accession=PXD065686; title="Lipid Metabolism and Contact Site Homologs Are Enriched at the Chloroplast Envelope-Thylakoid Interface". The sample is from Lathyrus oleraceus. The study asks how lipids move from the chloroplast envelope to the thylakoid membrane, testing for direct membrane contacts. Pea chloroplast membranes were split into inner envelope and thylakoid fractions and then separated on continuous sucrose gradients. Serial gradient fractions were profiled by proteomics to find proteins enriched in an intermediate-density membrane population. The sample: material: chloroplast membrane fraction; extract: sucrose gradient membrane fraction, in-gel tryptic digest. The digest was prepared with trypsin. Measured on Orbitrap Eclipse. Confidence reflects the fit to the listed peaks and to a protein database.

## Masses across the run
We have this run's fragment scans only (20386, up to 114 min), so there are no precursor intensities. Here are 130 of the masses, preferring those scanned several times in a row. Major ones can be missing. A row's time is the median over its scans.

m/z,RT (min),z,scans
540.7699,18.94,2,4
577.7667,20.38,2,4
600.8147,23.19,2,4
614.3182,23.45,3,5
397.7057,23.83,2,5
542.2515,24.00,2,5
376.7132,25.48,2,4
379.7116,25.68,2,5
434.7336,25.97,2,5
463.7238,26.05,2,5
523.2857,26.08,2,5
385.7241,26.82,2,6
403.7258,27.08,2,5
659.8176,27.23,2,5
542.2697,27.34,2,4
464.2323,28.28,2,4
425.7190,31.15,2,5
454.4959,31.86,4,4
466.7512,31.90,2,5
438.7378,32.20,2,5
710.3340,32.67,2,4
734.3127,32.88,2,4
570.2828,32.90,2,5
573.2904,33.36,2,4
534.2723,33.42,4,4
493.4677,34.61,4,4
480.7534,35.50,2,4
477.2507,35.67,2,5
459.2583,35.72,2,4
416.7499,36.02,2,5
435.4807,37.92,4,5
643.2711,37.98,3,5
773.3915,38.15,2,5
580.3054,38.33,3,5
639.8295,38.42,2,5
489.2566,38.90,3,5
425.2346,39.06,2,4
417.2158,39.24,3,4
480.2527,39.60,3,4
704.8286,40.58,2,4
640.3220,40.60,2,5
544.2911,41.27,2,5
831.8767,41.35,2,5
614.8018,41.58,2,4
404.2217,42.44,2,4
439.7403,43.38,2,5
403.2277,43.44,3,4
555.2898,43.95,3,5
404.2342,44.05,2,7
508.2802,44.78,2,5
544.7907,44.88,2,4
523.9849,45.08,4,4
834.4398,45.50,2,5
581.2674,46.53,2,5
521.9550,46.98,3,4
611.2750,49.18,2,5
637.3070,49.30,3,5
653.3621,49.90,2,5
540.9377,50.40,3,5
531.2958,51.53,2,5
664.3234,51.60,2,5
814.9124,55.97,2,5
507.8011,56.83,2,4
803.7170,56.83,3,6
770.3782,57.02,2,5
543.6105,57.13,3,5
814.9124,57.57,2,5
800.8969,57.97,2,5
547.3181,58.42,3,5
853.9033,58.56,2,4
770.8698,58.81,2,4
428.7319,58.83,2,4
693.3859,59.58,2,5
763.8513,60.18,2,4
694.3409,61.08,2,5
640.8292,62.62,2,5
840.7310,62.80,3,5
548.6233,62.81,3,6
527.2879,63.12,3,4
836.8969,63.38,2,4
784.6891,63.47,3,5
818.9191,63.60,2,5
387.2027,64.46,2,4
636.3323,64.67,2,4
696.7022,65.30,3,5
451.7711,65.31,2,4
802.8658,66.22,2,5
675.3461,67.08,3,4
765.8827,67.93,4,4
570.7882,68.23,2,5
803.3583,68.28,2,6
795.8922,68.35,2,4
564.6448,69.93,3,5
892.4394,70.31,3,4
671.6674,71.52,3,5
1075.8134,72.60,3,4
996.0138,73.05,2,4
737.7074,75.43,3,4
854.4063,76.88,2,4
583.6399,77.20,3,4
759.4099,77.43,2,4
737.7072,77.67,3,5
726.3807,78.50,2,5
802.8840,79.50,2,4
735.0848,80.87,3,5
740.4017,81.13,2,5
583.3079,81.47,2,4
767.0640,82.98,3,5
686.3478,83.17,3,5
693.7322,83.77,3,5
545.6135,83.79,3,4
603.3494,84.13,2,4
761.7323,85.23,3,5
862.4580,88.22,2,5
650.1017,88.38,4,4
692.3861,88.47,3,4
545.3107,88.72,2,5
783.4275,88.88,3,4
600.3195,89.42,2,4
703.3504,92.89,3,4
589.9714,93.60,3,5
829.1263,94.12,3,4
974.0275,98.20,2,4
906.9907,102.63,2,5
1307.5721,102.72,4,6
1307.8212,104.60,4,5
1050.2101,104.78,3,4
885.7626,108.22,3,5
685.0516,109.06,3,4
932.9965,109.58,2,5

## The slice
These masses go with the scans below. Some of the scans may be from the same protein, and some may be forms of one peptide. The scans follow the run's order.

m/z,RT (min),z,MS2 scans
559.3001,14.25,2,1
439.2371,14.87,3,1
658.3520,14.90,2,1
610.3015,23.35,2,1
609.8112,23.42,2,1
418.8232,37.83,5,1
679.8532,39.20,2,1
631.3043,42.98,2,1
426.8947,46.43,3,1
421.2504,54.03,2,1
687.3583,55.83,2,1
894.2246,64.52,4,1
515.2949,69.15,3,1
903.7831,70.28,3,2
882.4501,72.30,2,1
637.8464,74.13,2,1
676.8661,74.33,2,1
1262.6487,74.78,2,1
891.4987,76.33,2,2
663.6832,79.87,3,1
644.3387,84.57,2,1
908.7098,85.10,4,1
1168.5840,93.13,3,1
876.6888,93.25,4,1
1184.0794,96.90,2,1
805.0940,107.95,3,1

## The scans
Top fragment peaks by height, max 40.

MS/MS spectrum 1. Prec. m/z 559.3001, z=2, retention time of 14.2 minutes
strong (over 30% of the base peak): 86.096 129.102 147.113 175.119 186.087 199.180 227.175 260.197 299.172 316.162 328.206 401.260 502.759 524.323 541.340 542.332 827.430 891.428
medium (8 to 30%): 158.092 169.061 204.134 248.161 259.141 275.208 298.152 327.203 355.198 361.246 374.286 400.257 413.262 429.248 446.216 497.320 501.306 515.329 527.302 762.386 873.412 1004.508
Ranking:
#1 LLEM[Oxidation]NPEKK (very high)
Protein: Fe-S cluster assembly factor HCF101, chloroplastic (KIW84_011032, A0A9D5BE76)
Peak assignments: y1 147.11, y2 275.21, y4 501.31, y6 762.39, y7 891.43, y7++ 446.22, y8 1004.51, y8++ 502.76, b2 227.18, y1-H2O 129.10, y5-H2O++ 299.17, y7-CH4SO 827.43, y7-H2O 873.41, a2 199.18, p-CH4SO++ 527.30, int. PEK 355.20, immonium L/I 86.10

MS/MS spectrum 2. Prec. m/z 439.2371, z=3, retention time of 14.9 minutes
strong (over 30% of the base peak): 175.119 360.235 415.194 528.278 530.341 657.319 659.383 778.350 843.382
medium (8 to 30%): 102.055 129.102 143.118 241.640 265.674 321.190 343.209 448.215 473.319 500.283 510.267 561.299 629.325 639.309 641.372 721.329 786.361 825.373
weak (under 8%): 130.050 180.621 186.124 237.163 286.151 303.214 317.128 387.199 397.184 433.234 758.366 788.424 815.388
Ranking:
#1 EREIEEGIGKR (very high)
Protein: Large ribosomal subunit protein uL29c (KIW84_071468, A0A9D4ZW27)
Peak assignments: y1 175.12, y2 303.21, y3 360.24, y3++ 180.62, y4 473.32, y4++ 237.16, y5 530.34, y5++ 265.67, y6 659.38, y7 788.42, b2 286.15, b3 415.19, b4 528.28, b5 657.32, b6 786.36, b7 843.38, y3-NH3 343.21, y6-H2O 641.37, y6-H2O++ 321.19, b3-H2O 397.18, b4-H2O 510.27, b5-H2O 639.31, b7-H2O 825.37, a1 102.06, a3 387.20, a4 500.28, a5 629.33, a6 758.37, a7 815.39, p-H2O+++ 433.23, int. GK 186.12

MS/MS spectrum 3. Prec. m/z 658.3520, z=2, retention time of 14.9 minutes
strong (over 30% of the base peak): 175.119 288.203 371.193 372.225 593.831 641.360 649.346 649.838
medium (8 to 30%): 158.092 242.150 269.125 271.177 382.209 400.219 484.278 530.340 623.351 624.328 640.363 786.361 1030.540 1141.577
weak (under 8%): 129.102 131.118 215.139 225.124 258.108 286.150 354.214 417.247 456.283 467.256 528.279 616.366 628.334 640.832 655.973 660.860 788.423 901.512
Same neutral mass as scan 2, in a different charge state and at about the same time. Shared peaks include scan 2's b2, b4, b6, y1, y5 and y7.
Ranking:
#1 EREIEEGIGKR (very high)
Protein: Large ribosomal subunit protein uL29c (KIW84_071468, A0A9D4ZW27)
Peak assignments: y1 175.12, y5 530.34, y7 788.42, y8 901.51, y9 1030.54, y10++ 593.83, b2 286.15, b4 528.28, b6 786.36, b10 1141.58, y1-NH3 158.09, b2-NH3 269.13, p-H2O++ 649.35, p-NH3++ 649.84

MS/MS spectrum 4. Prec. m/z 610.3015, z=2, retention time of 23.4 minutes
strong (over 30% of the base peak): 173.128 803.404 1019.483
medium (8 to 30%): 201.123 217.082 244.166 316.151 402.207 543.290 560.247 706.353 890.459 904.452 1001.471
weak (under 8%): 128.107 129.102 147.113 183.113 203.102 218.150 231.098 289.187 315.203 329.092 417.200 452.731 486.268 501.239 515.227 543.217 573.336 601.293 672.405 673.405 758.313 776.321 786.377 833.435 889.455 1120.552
Ranking: unassigned

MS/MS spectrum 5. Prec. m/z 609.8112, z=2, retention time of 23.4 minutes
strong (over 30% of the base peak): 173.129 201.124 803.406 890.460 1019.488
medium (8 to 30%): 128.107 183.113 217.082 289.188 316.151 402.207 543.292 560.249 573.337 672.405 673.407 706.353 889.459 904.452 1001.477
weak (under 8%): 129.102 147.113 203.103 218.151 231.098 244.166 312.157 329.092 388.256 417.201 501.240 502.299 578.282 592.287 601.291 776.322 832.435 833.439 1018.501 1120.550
Ranking:
#1 VTEGC[Carbamidomethyl]VANVAAK (very high)
Protein: Cysteine synthase (KIW84_032860, A0A9D5B2F3)
Peak assignments: y1 147.11, y2 218.15, y3 289.19, y4 388.26, y5 502.30, y6 573.34, y7 672.41, y8 832.44, y9 889.46, y10 1018.50, b2 201.12, b10 1001.48, y1-H2O 129.10, y10-NH3++ 501.24, b2-H2O 183.11, b3-H2O 312.16, a2 173.13, int. TE-CO 203.10, int. TE 231.10

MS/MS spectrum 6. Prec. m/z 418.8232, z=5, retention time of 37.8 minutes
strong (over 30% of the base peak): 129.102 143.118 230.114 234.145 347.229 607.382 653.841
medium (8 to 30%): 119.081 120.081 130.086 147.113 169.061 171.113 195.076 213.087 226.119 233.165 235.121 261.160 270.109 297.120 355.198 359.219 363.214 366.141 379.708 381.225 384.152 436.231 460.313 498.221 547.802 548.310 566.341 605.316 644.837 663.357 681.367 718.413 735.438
Ranking: no peptide assigned

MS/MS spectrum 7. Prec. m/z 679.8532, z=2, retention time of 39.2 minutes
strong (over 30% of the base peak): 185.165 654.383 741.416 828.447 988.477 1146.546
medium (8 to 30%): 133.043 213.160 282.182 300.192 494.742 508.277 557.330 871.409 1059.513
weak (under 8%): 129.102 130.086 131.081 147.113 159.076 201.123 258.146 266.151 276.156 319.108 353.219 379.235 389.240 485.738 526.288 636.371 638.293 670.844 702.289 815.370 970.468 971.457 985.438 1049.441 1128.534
Ranking:
#1 VISAC[Carbamidomethyl]SSPPALEK (very high)
Protein: uracil phosphoribosyltransferase (KIW84_076580, A0A9D5A2K4)
Peak assignments: y1 147.11, y2 276.16, y3 389.24, y5 557.33, y6 654.38, y7 741.42, y8 828.45, y9 988.48, y9++ 494.74, y10 1059.51, y11 1146.55, b2 213.16, b3 300.19, b10 970.47, y1-H2O 129.10, y1-NH3 130.09, y2-H2O 258.15, y6-H2O 636.37, y9-NH3 971.46, y9-H2O++ 485.74, y11-H2O 1128.53, b3-H2O 282.18, b4-H2O 353.22, a2 185.17, p-H2O++ 670.84, int. SA-CO 131.08, int. SA 159.08, int. IS 201.12, int. PPA 266.15, int. SAC[Carbamidomethyl] 319.11, int. PPAL 379.24, int. PPALE 508.28, immonium C(cam) 133.04

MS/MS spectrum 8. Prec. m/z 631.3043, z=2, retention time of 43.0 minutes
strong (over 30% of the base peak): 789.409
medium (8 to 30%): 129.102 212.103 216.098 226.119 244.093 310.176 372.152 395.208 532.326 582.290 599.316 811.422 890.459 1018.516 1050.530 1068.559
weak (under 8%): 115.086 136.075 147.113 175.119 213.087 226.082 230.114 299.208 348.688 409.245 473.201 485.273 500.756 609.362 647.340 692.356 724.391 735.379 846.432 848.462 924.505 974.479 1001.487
Ranking:
#1 NEQTPC[Carbamidomethyl]PIFR (very high)
Protein: uracil phosphoribosyltransferase (KIW84_076580, A0A9D5A2K4)
Peak assignments: y1 175.12, y4 532.33, y5 692.36, y6 789.41, y6++ 395.21, y7 890.46, y8 1018.52, b2 244.09, b3 372.15, b4 473.20, y8-NH3 1001.49, y8-H2O++ 500.76, b2-H2O 226.08, a2 216.10, int. QT-H2O 212.10, int. QT 230.11

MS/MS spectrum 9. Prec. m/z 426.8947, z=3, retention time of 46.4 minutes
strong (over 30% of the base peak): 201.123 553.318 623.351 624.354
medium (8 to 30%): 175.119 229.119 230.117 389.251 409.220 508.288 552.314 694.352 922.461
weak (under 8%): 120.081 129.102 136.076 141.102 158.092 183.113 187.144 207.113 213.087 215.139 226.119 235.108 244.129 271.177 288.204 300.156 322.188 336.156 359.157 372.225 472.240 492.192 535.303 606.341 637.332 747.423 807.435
Ranking:
#1 IDKDLGEVSFR (very high)
Protein: Fe-S cluster assembly factor HCF101, chloroplastic (KIW84_011032, A0A9D5BE76)
Peak assignments: y1 175.12, y2 322.19, y3 409.22, y4 508.29, y5 637.33, y6 694.35, y7 807.44, y8 922.46, b2 229.12, b4 472.24, y1-NH3 158.09, a2 201.12, int. SF-CO 207.11, int. SF 235.11, int. DK 244.13, int. DKD 359.16, immonium F 120.08
Further peaks fit a co-eluting peptide: DLAYTLR/2 at m/z 426.23, with y2 288.20, b3 300.16, y3 389.25, y4 552.31, y5 623.35

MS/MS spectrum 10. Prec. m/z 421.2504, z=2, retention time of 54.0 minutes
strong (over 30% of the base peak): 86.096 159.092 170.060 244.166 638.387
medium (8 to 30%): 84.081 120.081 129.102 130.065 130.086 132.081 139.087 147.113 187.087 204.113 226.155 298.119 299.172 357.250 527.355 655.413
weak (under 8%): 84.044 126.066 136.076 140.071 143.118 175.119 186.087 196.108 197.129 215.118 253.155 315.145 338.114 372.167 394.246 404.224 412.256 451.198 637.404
Ranking:
#1 WQGLLPK (very high)
Protein: Phosphotransferase (KIW84_011206, A0A9D4YPW2)
Peak assignments: y1 147.11, y2 244.17, y3 357.25, y5 527.36, y6 655.41, b2 315.15, b3 372.17, y1-H2O 129.10, y1-NH3 130.09, y2-H2O 226.16, y6-NH3 638.39, b2-NH3 298.12, int. QG 186.09, int. QGL 299.17, int. QGLL 412.26, immonium Q-NH3 84.04, immonium K-NH3 84.08, immonium L/I 86.10, immonium W 159.09

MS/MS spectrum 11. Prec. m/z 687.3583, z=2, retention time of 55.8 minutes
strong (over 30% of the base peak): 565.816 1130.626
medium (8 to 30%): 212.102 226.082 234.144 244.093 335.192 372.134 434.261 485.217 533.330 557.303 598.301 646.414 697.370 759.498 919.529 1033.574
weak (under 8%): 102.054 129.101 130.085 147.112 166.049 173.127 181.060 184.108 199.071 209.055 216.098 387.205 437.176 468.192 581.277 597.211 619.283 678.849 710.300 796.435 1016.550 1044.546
Ranking:
#1 ENPNC[Carbamidomethyl]LLVVTSK (very high)
Protein: Embryogenesis-associated protein emb8 (KIW84_075012, A0A9D4VTU9)
Peak assignments: y1 147.11, y2 234.14, y3 335.19, y4 434.26, y5 533.33, y6 646.41, y7 759.50, y8 919.53, y9 1033.57, y10 1130.63, y10++ 565.82, b2 244.09, y1-H2O 129.10, y1-NH3 130.09, y9-NH3 1016.55, y10-NH3++ 557.30, b2-H2O 226.08, b4-H2O 437.18, b5-H2O 597.21, b6-H2O 710.30, a1 102.05, a2 216.10, p-NH3++ 678.85, int. NP-CO 184.11, int. NP 212.10, int. PNC[Carbamidomethyl] 372.13, int. C[Carbamidomethyl]LL 387.21, int. PNC[Carbamidomethyl]L 485.22, int. PNC[Carbamidomethyl]LL 598.30, int. PNC[Carbamidomethyl]LLV 697.37

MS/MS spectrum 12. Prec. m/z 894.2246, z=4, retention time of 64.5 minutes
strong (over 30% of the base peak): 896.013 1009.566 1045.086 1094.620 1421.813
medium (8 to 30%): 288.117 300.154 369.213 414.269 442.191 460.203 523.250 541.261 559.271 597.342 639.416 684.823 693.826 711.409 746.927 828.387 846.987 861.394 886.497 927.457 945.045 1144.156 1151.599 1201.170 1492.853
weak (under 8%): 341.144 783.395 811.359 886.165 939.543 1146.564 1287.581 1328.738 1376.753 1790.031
Ranking:
#1 ADTATVSNTGPSANVVAEVPSIAPQKETAQPKPVAK (high)
Protein: a variant or close relative of Protein TIC 62, chloroplastic (TIC62, Q8SKU2)
Peak assignments: y4 414.27, y6 639.42, y13 1421.81, y13++ 711.41, y14 1492.85, y14++ 746.93, y16++ 846.99, y17 1790.03, y17+++ 597.34, y18++ 945.05, y19++ 1009.57, y20++ 1045.09, y21++ 1094.62, y22++ 1144.16, y23++ 1201.17, y26++ 1328.74, y26+++ 886.17, b3 288.12, b5 460.20, b6 559.27, b9 861.39, b14 1287.58, y17-H2O++ 886.50, b4-H2O 341.14, b5-H2O 442.19, b6-H2O 541.26, int. VAE 300.15, int. PSIA 369.21

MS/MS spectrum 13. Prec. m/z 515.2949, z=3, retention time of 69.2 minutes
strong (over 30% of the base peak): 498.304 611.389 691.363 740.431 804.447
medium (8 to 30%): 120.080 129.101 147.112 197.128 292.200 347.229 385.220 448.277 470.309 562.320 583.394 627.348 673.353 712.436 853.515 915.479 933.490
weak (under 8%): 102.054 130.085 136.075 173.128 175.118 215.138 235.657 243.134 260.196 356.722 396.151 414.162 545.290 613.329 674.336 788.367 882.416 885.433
Ranking:
#1 LRDILEIENTSLK (very high)
Protein: Phosphotransferase (KIW84_011206, A0A9D4YPW2)
Peak assignments: y1 147.11, y2 260.20, y3 347.23, y4 448.28, y5 562.32, y6 691.36, y7 804.45, y8 933.49, b3 385.22, b4 498.30, b5 611.39, b6 740.43, b7 853.52, y1-H2O 129.10, y1-NH3 130.09, y5-NH3 545.29, y6-H2O 673.35, y6-NH3 674.34, y8-H2O 915.48, a4 470.31, a5 583.39, a6 712.44, int. LE-CO 215.14, int. LE 243.13, immonium E 102.05

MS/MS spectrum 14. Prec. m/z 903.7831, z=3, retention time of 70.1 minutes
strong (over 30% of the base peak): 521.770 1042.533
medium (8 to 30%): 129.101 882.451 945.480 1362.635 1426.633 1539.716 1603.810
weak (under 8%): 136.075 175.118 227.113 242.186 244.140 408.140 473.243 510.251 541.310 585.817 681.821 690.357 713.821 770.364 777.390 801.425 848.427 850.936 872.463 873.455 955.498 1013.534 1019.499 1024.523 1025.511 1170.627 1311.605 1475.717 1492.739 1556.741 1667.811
Ranking:
#1 SRPLSPYAM[Oxidation]YEDLKPPASPSPSFR (very high)
Protein: Protein TIC 62, chloroplastic (TIC62, Q8SKU2)
Peak assignments: y1 175.12, y6 690.36, y7 777.39, y8 848.43, y9 945.48, y9++ 473.24, y10 1042.53, y10++ 521.77, y11 1170.63, y11++ 585.82, b2 244.14, b5 541.31, b7 801.43, b8 872.46, b9 1019.50, b9++ 510.25, b11 1311.61, b12 1426.63, b12++ 713.82, b13 1539.72, b13++ 770.36, b14 1667.81, y10-H2O 1024.52, y10-NH3 1025.51, b2-NH3 227.11, b9-CH4SO 955.50, b12-CH4SO 1362.64, b13-CH4SO 1475.72, b14-CH4SO 1603.81, p-CH4SO+++ 882.45, int. LK 242.19, int. YED 408.14, immonium Y 136.08

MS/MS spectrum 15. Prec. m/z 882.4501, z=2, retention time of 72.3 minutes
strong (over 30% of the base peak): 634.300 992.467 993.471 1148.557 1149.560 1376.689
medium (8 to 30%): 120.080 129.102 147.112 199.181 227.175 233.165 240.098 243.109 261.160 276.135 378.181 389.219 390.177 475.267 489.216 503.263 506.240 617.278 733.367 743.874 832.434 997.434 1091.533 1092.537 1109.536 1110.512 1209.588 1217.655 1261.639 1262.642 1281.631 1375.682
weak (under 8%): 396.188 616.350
Ranking:
#1 IFQNLGVC[Carbamidomethyl]VVQQC[Carbamidomethyl]AK (very high)
Protein: Fe-S cluster assembly factor HCF101, chloroplastic (KIW84_011032, A0A9D5BE76)
Peak assignments: y1 147.11, y3 378.18, y4 506.24, y5 634.30, y6 733.37, y7 832.43, y8 992.47, y9 1091.53, y10 1148.56, y11 1261.64, y12 1375.68, b2 261.16, b3 389.22, b4 503.26, b5 616.35, y1-H2O 129.10, y4-NH3 489.22, y5-NH3 617.28, a2 233.17, a4 475.27, int. QN 243.11, int. FQ 276.14, int. FQN 390.18, immonium F 120.08, y8 isotope 993.47

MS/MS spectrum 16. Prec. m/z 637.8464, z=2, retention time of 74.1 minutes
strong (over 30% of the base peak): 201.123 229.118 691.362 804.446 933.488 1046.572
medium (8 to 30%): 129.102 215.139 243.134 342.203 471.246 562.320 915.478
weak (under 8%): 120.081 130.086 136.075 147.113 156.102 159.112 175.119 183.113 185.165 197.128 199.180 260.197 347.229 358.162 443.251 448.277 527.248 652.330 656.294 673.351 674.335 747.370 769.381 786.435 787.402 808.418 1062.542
Against scan 13, this peptide measures about 269.18 Da lighter. Recurring here: scan 13's y1, y2, y3, y4, y5, y6, y7 and y8. Moved by the same mass: that scan's b4 to 229.12 (b2 here), b5 to 342.20 (b3 here), b6 to 471.25 (b4 here).
Ranking:
#1 DILEIENTSLK (very high)
Protein: Phosphotransferase (KIW84_011206, A0A9D4YPW2)
Peak assignments: y1 147.11, y2 260.20, y3 347.23, y4 448.28, y5 562.32, y6 691.36, y7 804.45, y8 933.49, y9 1046.57, b2 229.12, b3 342.20, b4 471.25, y1-H2O 129.10, y1-NH3 130.09, y6-H2O 673.35, y6-NH3 674.34, y7-H2O 786.44, y8-H2O 915.48, a2 201.12, a4 443.25, int. LE-CO 215.14, int. LE 243.13

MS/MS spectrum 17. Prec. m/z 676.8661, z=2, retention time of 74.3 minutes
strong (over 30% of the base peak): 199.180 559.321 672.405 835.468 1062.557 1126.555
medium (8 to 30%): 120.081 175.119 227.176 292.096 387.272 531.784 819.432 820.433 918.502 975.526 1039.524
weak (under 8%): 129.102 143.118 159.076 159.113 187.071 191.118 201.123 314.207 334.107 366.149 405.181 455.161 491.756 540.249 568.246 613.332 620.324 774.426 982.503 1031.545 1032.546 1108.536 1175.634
Ranking:
#1 IISGM[Oxidation]YLGDIVR (very high)
Protein: Phosphotransferase (KIW84_011206, A0A9D4YPW2)
Peak assignments: y1 175.12, y3 387.27, y5 559.32, y6 672.41, y7 835.47, y8 982.50, y8++ 491.76, y9 1039.52, y10 1126.56, y11++ 620.32, b2 227.18, b3 314.21, y8-CH4SO 918.50, y9-CH4SO 975.53, y10-CH4SO 1062.56, a2 199.18, int. IS 201.12, int. SGM[Oxidation] 292.10, int. ISGM[Oxidation] 405.18, int. SGM[Oxidation]Y 455.16

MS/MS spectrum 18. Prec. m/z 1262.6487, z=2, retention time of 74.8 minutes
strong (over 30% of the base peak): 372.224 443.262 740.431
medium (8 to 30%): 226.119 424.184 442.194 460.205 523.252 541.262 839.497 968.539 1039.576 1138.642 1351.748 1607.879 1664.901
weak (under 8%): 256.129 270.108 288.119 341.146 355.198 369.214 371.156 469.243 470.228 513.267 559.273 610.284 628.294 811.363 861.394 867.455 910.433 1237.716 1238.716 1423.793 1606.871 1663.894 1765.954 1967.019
Relative to scan 12, this peptide measures about 1049.59 Da lighter. Shared peaks include scan 12's b3, b5, b6 and b9. Moved by the same mass: that scan's y13 to 372.22 (y3 here), y14 to 443.26 (y4 here), y17 to 740.43 (y7 here).
Ranking:
#1 ADTATVSNTGPSANVVAEVPSIAPQK (very high)
Protein: Protein TIC 62, chloroplastic (TIC62, Q8SKU2)
Peak assignments: y3 372.22, y4 443.26, y7 740.43, y8 839.50, y9 968.54, y10 1039.58, y11 1138.64, y12 1237.72, y13 1351.75, y16 1606.87, y17 1663.89, b3 288.12, b5 460.21, b6 559.27, b9 861.39, y3-NH3 355.20, b3-H2O 270.11, b4-H2O 341.15, b5-H2O 442.19, b6-H2O 541.26, b7-H2O 628.29, int. PQ 226.12, int. TGP 256.13, int. PSIA 369.21, int. PSANV 469.24, y12 isotope 1238.72, y16 isotope 1607.88

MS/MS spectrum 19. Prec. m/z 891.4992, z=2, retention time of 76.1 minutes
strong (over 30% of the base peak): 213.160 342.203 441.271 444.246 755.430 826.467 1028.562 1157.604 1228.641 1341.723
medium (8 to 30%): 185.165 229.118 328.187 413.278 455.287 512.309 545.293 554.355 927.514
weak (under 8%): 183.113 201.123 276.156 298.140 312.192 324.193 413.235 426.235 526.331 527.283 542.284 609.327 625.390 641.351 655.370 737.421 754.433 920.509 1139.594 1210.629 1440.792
Ranking:
#1 IVEVIAETTAPLTPAEK (very high)
Protein: Protein TIC 62, chloroplastic (TIC62, Q8SKU2)
Peak assignments: y2 276.16, y4 444.25, y5 545.29, y7 755.43, y8 826.47, y9 927.51, y10 1028.56, y11 1157.60, y12 1228.64, y13 1341.72, y14 1440.79, b2 213.16, b3 342.20, b4 441.27, b5 554.36, b6 625.39, b7 754.43, y4-H2O 426.24, y5-H2O 527.28, y6-NH3 641.35, y7-H2O 737.42, y11-H2O 1139.59, y12-H2O 1210.63, b3-H2O 324.19, a2 185.17, a4 413.28, int. VE-CO 201.12, int. VE 229.12, int. PAE 298.14, int. PLT 312.19, int. VEV 328.19, int. PLTPAE 609.33

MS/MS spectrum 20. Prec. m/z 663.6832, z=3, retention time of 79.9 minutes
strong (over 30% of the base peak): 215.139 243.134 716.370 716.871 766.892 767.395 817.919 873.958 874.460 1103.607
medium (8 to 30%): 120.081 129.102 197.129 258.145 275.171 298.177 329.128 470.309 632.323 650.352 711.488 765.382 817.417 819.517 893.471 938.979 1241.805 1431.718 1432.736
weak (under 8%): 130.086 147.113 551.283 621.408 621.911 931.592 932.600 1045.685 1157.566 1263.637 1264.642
Ranking:
#1 LELTTPAC[Carbamidomethyl]PIKDVFEQK (very high)
Protein: Fe-S cluster assembly factor HCF101, chloroplastic (KIW84_011032, A0A9D5BE76)
Peak assignments: y1 147.11, y2 275.17, y4 551.28, y5 650.35, y6 765.38, y7 893.47, y9 1103.61, y10 1263.64, y10++ 632.32, y12 1431.72, y12++ 716.37, y13++ 766.89, y14++ 817.42, y15++ 873.96, b2 243.13, y1-H2O 129.10, y1-NH3 130.09, y2-NH3 258.15, a2 215.14, int. PAC[Carbamidomethyl] 329.13, immonium F 120.08, y12++ isotope 716.87, y13++ isotope 767.40, y14++ isotope 817.92, y15++ isotope 874.46, y10 isotope 1264.64

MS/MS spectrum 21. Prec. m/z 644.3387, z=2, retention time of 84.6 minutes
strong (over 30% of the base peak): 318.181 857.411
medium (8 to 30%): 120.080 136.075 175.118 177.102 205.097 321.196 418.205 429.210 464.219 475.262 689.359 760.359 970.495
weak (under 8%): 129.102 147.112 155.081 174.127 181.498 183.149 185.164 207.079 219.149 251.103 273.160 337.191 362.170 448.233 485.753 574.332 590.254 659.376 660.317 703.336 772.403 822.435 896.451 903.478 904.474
Ranking:
#1 GFIIPGLGDAGDR (very high)
Protein: uracil phosphoribosyltransferase (KIW84_076580, A0A9D5A2K4)
Peak assignments: y1 175.12, y4 418.21, y6 590.25, y7 703.34, y8 760.36, y9 857.41, y9++ 429.21, y10 970.50, y10++ 485.75, b2 205.10, b3 318.18, a2 177.10, int. PG 155.08, immonium F 120.08

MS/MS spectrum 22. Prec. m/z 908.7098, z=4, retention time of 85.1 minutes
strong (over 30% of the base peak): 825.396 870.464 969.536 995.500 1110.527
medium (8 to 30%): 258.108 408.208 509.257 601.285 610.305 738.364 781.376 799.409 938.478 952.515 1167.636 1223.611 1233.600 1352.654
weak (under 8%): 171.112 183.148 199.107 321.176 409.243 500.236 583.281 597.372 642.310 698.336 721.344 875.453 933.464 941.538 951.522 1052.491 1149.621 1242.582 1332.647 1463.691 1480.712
Ranking:
#1 KQINISDAVPTPISSDTPSSIQEIDGISQTTSSSK (high)
Protein: Protein TIC 62, chloroplastic (TIC62, Q8SKU2)
Peak assignments: y3 321.18, y4 408.21, y5 509.26, y6 610.31, y7 738.36, y8 825.40, y9 938.48, y10 995.50, y11 1110.53, y12 1223.61, y13 1352.65, y14 1480.71, b5 597.37, b8 870.46, b9 969.54, b11 1167.64, y14-NH3 1463.69, b9-H2O 951.52, b9-NH3 952.52, b11-H2O 1149.62, b17-H2O++ 875.45, a9 941.54, int. AV 171.11, int. PT 199.11, int. QE 258.11, int. PTPI 409.24, int. PISSD 500.24, int. PISSDT 601.29, int. PSSIQE 642.31

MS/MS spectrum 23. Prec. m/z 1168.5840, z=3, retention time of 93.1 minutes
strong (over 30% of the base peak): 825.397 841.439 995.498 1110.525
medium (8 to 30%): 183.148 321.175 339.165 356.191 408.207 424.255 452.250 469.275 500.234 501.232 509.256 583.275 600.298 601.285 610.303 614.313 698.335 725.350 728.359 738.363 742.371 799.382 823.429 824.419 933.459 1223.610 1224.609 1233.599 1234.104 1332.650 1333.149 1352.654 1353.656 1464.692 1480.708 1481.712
Relative to scan 22, the neutral mass is about 128.08 Da lighter. The peaks in common include scan 22's y6, y7, y8, y10, y11, y12, y13 and y14. Moved by the same mass: scan 22's b8 to 742.37 (b7 here), b9 to 841.44 (b8 here).
Ranking:
#1 QINISDAVPTPISSDTPSSIQEIDGISQTTSSSK (high)
Protein: Protein TIC 62, chloroplastic (TIC62, Q8SKU2)
Peak assignments: y3 321.18, y4 408.21, y5 509.26, y6 610.30, y7 738.36, y8 825.40, y10 995.50, y11 1110.53, y12 1223.61, y13 1352.65, y14 1480.71, b3 356.19, b4 469.28, b7 742.37, b8 841.44, b3-NH3 339.17, b4-NH3 452.25, b7-NH3 725.35, b8-H2O 823.43, b8-NH3 824.42, int. PISSD 500.23, int. PISSDT 601.29, y12 isotope 1224.61, y13 isotope 1353.66, y14 isotope 1481.71

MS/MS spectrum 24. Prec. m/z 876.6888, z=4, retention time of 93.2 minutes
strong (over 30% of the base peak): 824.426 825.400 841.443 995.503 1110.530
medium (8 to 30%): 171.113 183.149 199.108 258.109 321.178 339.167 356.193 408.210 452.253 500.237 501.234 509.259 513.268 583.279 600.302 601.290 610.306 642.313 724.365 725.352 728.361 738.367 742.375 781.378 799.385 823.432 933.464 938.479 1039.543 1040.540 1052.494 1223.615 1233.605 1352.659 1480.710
The same neutral mass as scan 23, in a different charge state and at about the same time. Shared peaks include scan 23's y6, y7, y8, y10, y11, y12, y13 and y14.
Ranking:
#1 QINISDAVPTPISSDTPSSIQEIDGISQTTSSSK (high)
Protein: Protein TIC 62, chloroplastic (TIC62, Q8SKU2)
Peak assignments: y3 321.18, y4 408.21, y5 509.26, y6 610.31, y7 738.37, y8 825.40, y10 995.50, y11 1110.53, y12 1223.62, y13 1352.66, y14 1480.71, b3 356.19, b7 742.38, b8 841.44, b10 1039.54, b3-NH3 339.17, b4-NH3 452.25, b7-H2O 724.37, b7-NH3 725.35, b8-H2O 823.43, int. AV 171.11, int. PT 199.11, int. QE 258.11, int. PISSD 500.24, int. PSSIQ 513.27, int. PSSIQE 642.31, b10 isotope 1040.54

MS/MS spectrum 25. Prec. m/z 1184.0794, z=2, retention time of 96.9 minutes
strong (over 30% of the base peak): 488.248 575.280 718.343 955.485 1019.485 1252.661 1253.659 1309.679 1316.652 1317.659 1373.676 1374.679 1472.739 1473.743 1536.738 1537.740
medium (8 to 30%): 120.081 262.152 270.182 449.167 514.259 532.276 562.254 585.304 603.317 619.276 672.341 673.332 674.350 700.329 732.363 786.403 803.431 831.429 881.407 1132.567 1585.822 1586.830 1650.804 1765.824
Ranking:
#1 VGIFDADIYGPSLPTM[Oxidation]VSPESR (very high)
Protein: Fe-S cluster assembly factor HCF101, chloroplastic (KIW84_011032, A0A9D5BE76)
Peak assignments: y2 262.15, y4 488.25, y5 575.28, y6 674.35, y9 1019.49, y10 1132.57, y12 1316.65, y13 1373.68, y14 1536.74, b3 270.18, b5 532.28, b6 603.32, b7 718.34, b8 831.43, y9-CH4SO 955.49, y12-CH4SO 1252.66, y13-CH4SO 1309.68, y14-CH4SO 1472.74, y15-CH4SO 1585.82, b6-H2O 585.30, b7-H2O 700.33, a8 803.43, int. FDAD 449.17, immonium F 120.08, y12-CH4SO isotope 1253.66, y12 isotope 1317.66, y13 isotope 1374.68, y14-CH4SO isotope 1473.74, y14 isotope 1537.74, y15-CH4SO isotope 1586.83

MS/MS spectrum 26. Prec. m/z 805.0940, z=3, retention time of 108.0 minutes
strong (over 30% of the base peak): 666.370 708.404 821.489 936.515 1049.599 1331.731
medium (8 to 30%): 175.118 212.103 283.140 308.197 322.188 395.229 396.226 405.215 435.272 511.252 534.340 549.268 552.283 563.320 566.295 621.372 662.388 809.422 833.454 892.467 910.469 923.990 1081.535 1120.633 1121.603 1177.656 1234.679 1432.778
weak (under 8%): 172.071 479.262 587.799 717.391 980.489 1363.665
Ranking: none found
Seems to contain ions of: GNPPISPAVM[Oxidation]TPGGAIDLSSVLFR/3 at m/z 804.76, with b2 172.07, y1 175.12, y2 322.19, y3 435.27, b5 479.26, y4 534.34, b6 566.30, y5 621.37, y6 708.40, y7 821.49, b9 833.45, y8 936.52, b10 980.49, y9 1049.60, b11 1081.54, y10 1120.63, y11 1177.66, y12 1234.68, y13 1331.73, b15 1363.67, y14 1432.78

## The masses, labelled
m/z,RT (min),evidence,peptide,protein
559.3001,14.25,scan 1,LLEM[Oxidation]NPEKK,"Fe-S cluster assembly factor HCF101, chloroplastic (A0A9D5BE76)"
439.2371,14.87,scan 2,EREIEEGIGKR,Large ribosomal subunit protein uL29c (A0A9D4ZW27)
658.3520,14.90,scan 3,EREIEEGIGKR,Large ribosomal subunit protein uL29c (A0A9D4ZW27)
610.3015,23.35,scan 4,unknown,-
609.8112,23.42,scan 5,VTEGC[Carbamidomethyl]VANVAAK,Cysteine synthase (A0A9D5B2F3)
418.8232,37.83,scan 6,unknown,-
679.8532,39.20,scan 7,VISAC[Carbamidomethyl]SSPPALEK,uracil phosphoribosyltransferase (A0A9D5A2K4)
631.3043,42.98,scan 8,NEQTPC[Carbamidomethyl]PIFR,uracil phosphoribosyltransferase (A0A9D5A2K4)
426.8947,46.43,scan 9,IDKDLGEVSFR,"Fe-S cluster assembly factor HCF101, chloroplastic (A0A9D5BE76)"
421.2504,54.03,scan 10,WQGLLPK,Phosphotransferase (A0A9D4YPW2)
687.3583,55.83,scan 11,ENPNC[Carbamidomethyl]LLVVTSK,Embryogenesis-associated protein emb8 (A0A9D4VTU9)
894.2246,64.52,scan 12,ADTATVSNTGPSANVVAEVPSIAPQKETAQPKPVAK,a variant or close relative of TIC62
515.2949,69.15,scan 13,LRDILEIENTSLK,Phosphotransferase (A0A9D4YPW2)
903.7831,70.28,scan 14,SRPLSPYAM[Oxidation]YEDLKPPASPSPSFR,TIC62
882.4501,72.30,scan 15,IFQNLGVC[Carbamidomethyl]VVQQC[Carbamidomethyl]AK,"Fe-S cluster assembly factor HCF101, chloroplastic (A0A9D5BE76)"
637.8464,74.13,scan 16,DILEIENTSLK,Phosphotransferase (A0A9D4YPW2)
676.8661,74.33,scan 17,IISGM[Oxidation]YLGDIVR,Phosphotransferase (A0A9D4YPW2)
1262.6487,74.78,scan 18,ADTATVSNTGPSANVVAEVPSIAPQK,TIC62
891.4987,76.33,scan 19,IVEVIAETTAPLTPAEK,TIC62
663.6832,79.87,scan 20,LELTTPAC[Carbamidomethyl]PIKDVFEQK,"Fe-S cluster assembly factor HCF101, chloroplastic (A0A9D5BE76)"
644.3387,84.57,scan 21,GFIIPGLGDAGDR,uracil phosphoribosyltransferase (A0A9D5A2K4)
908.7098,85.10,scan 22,KQINISDAVPTPISSDTPSSIQEIDGISQTTSSSK,TIC62
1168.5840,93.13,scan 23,QINISDAVPTPISSDTPSSIQEIDGISQTTSSSK,TIC62
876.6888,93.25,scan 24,QINISDAVPTPISSDTPSSIQEIDGISQTTSSSK,TIC62
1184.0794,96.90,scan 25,VGIFDADIYGPSLPTM[Oxidation]VSPESR,"Fe-S cluster assembly factor HCF101, chloroplastic (A0A9D5BE76)"
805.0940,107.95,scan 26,unknown,-

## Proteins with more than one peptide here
- Scans 1, 9, 15, 20 and 25: 5 peptides of Fe-S cluster assembly factor HCF101, chloroplastic (KIW84_011032, A0A9D5BE76). These scans cover residues 127-154, 225-255 and 424-438 of its 545 residues.
- Scans 7, 8 and 21: 3 peptides of uracil phosphoribosyltransferase (KIW84_076580, A0A9D5A2K4). These scans cover residues 83-92, 224-236 and 259-271 of its 275 residues.
- Scans 10, 13, 16 and 17: 4 peptides of Phosphotransferase (KIW84_011206, A0A9D4YPW2). These scans cover residues 267-273, 315-326 and 376-388 of its 496 residues.
- Scans 12, 14, 18, 19, 22, 23 and 24: 6 peptides of Protein TIC 62, chloroplastic (TIC62, Q8SKU2) or of its close relatives.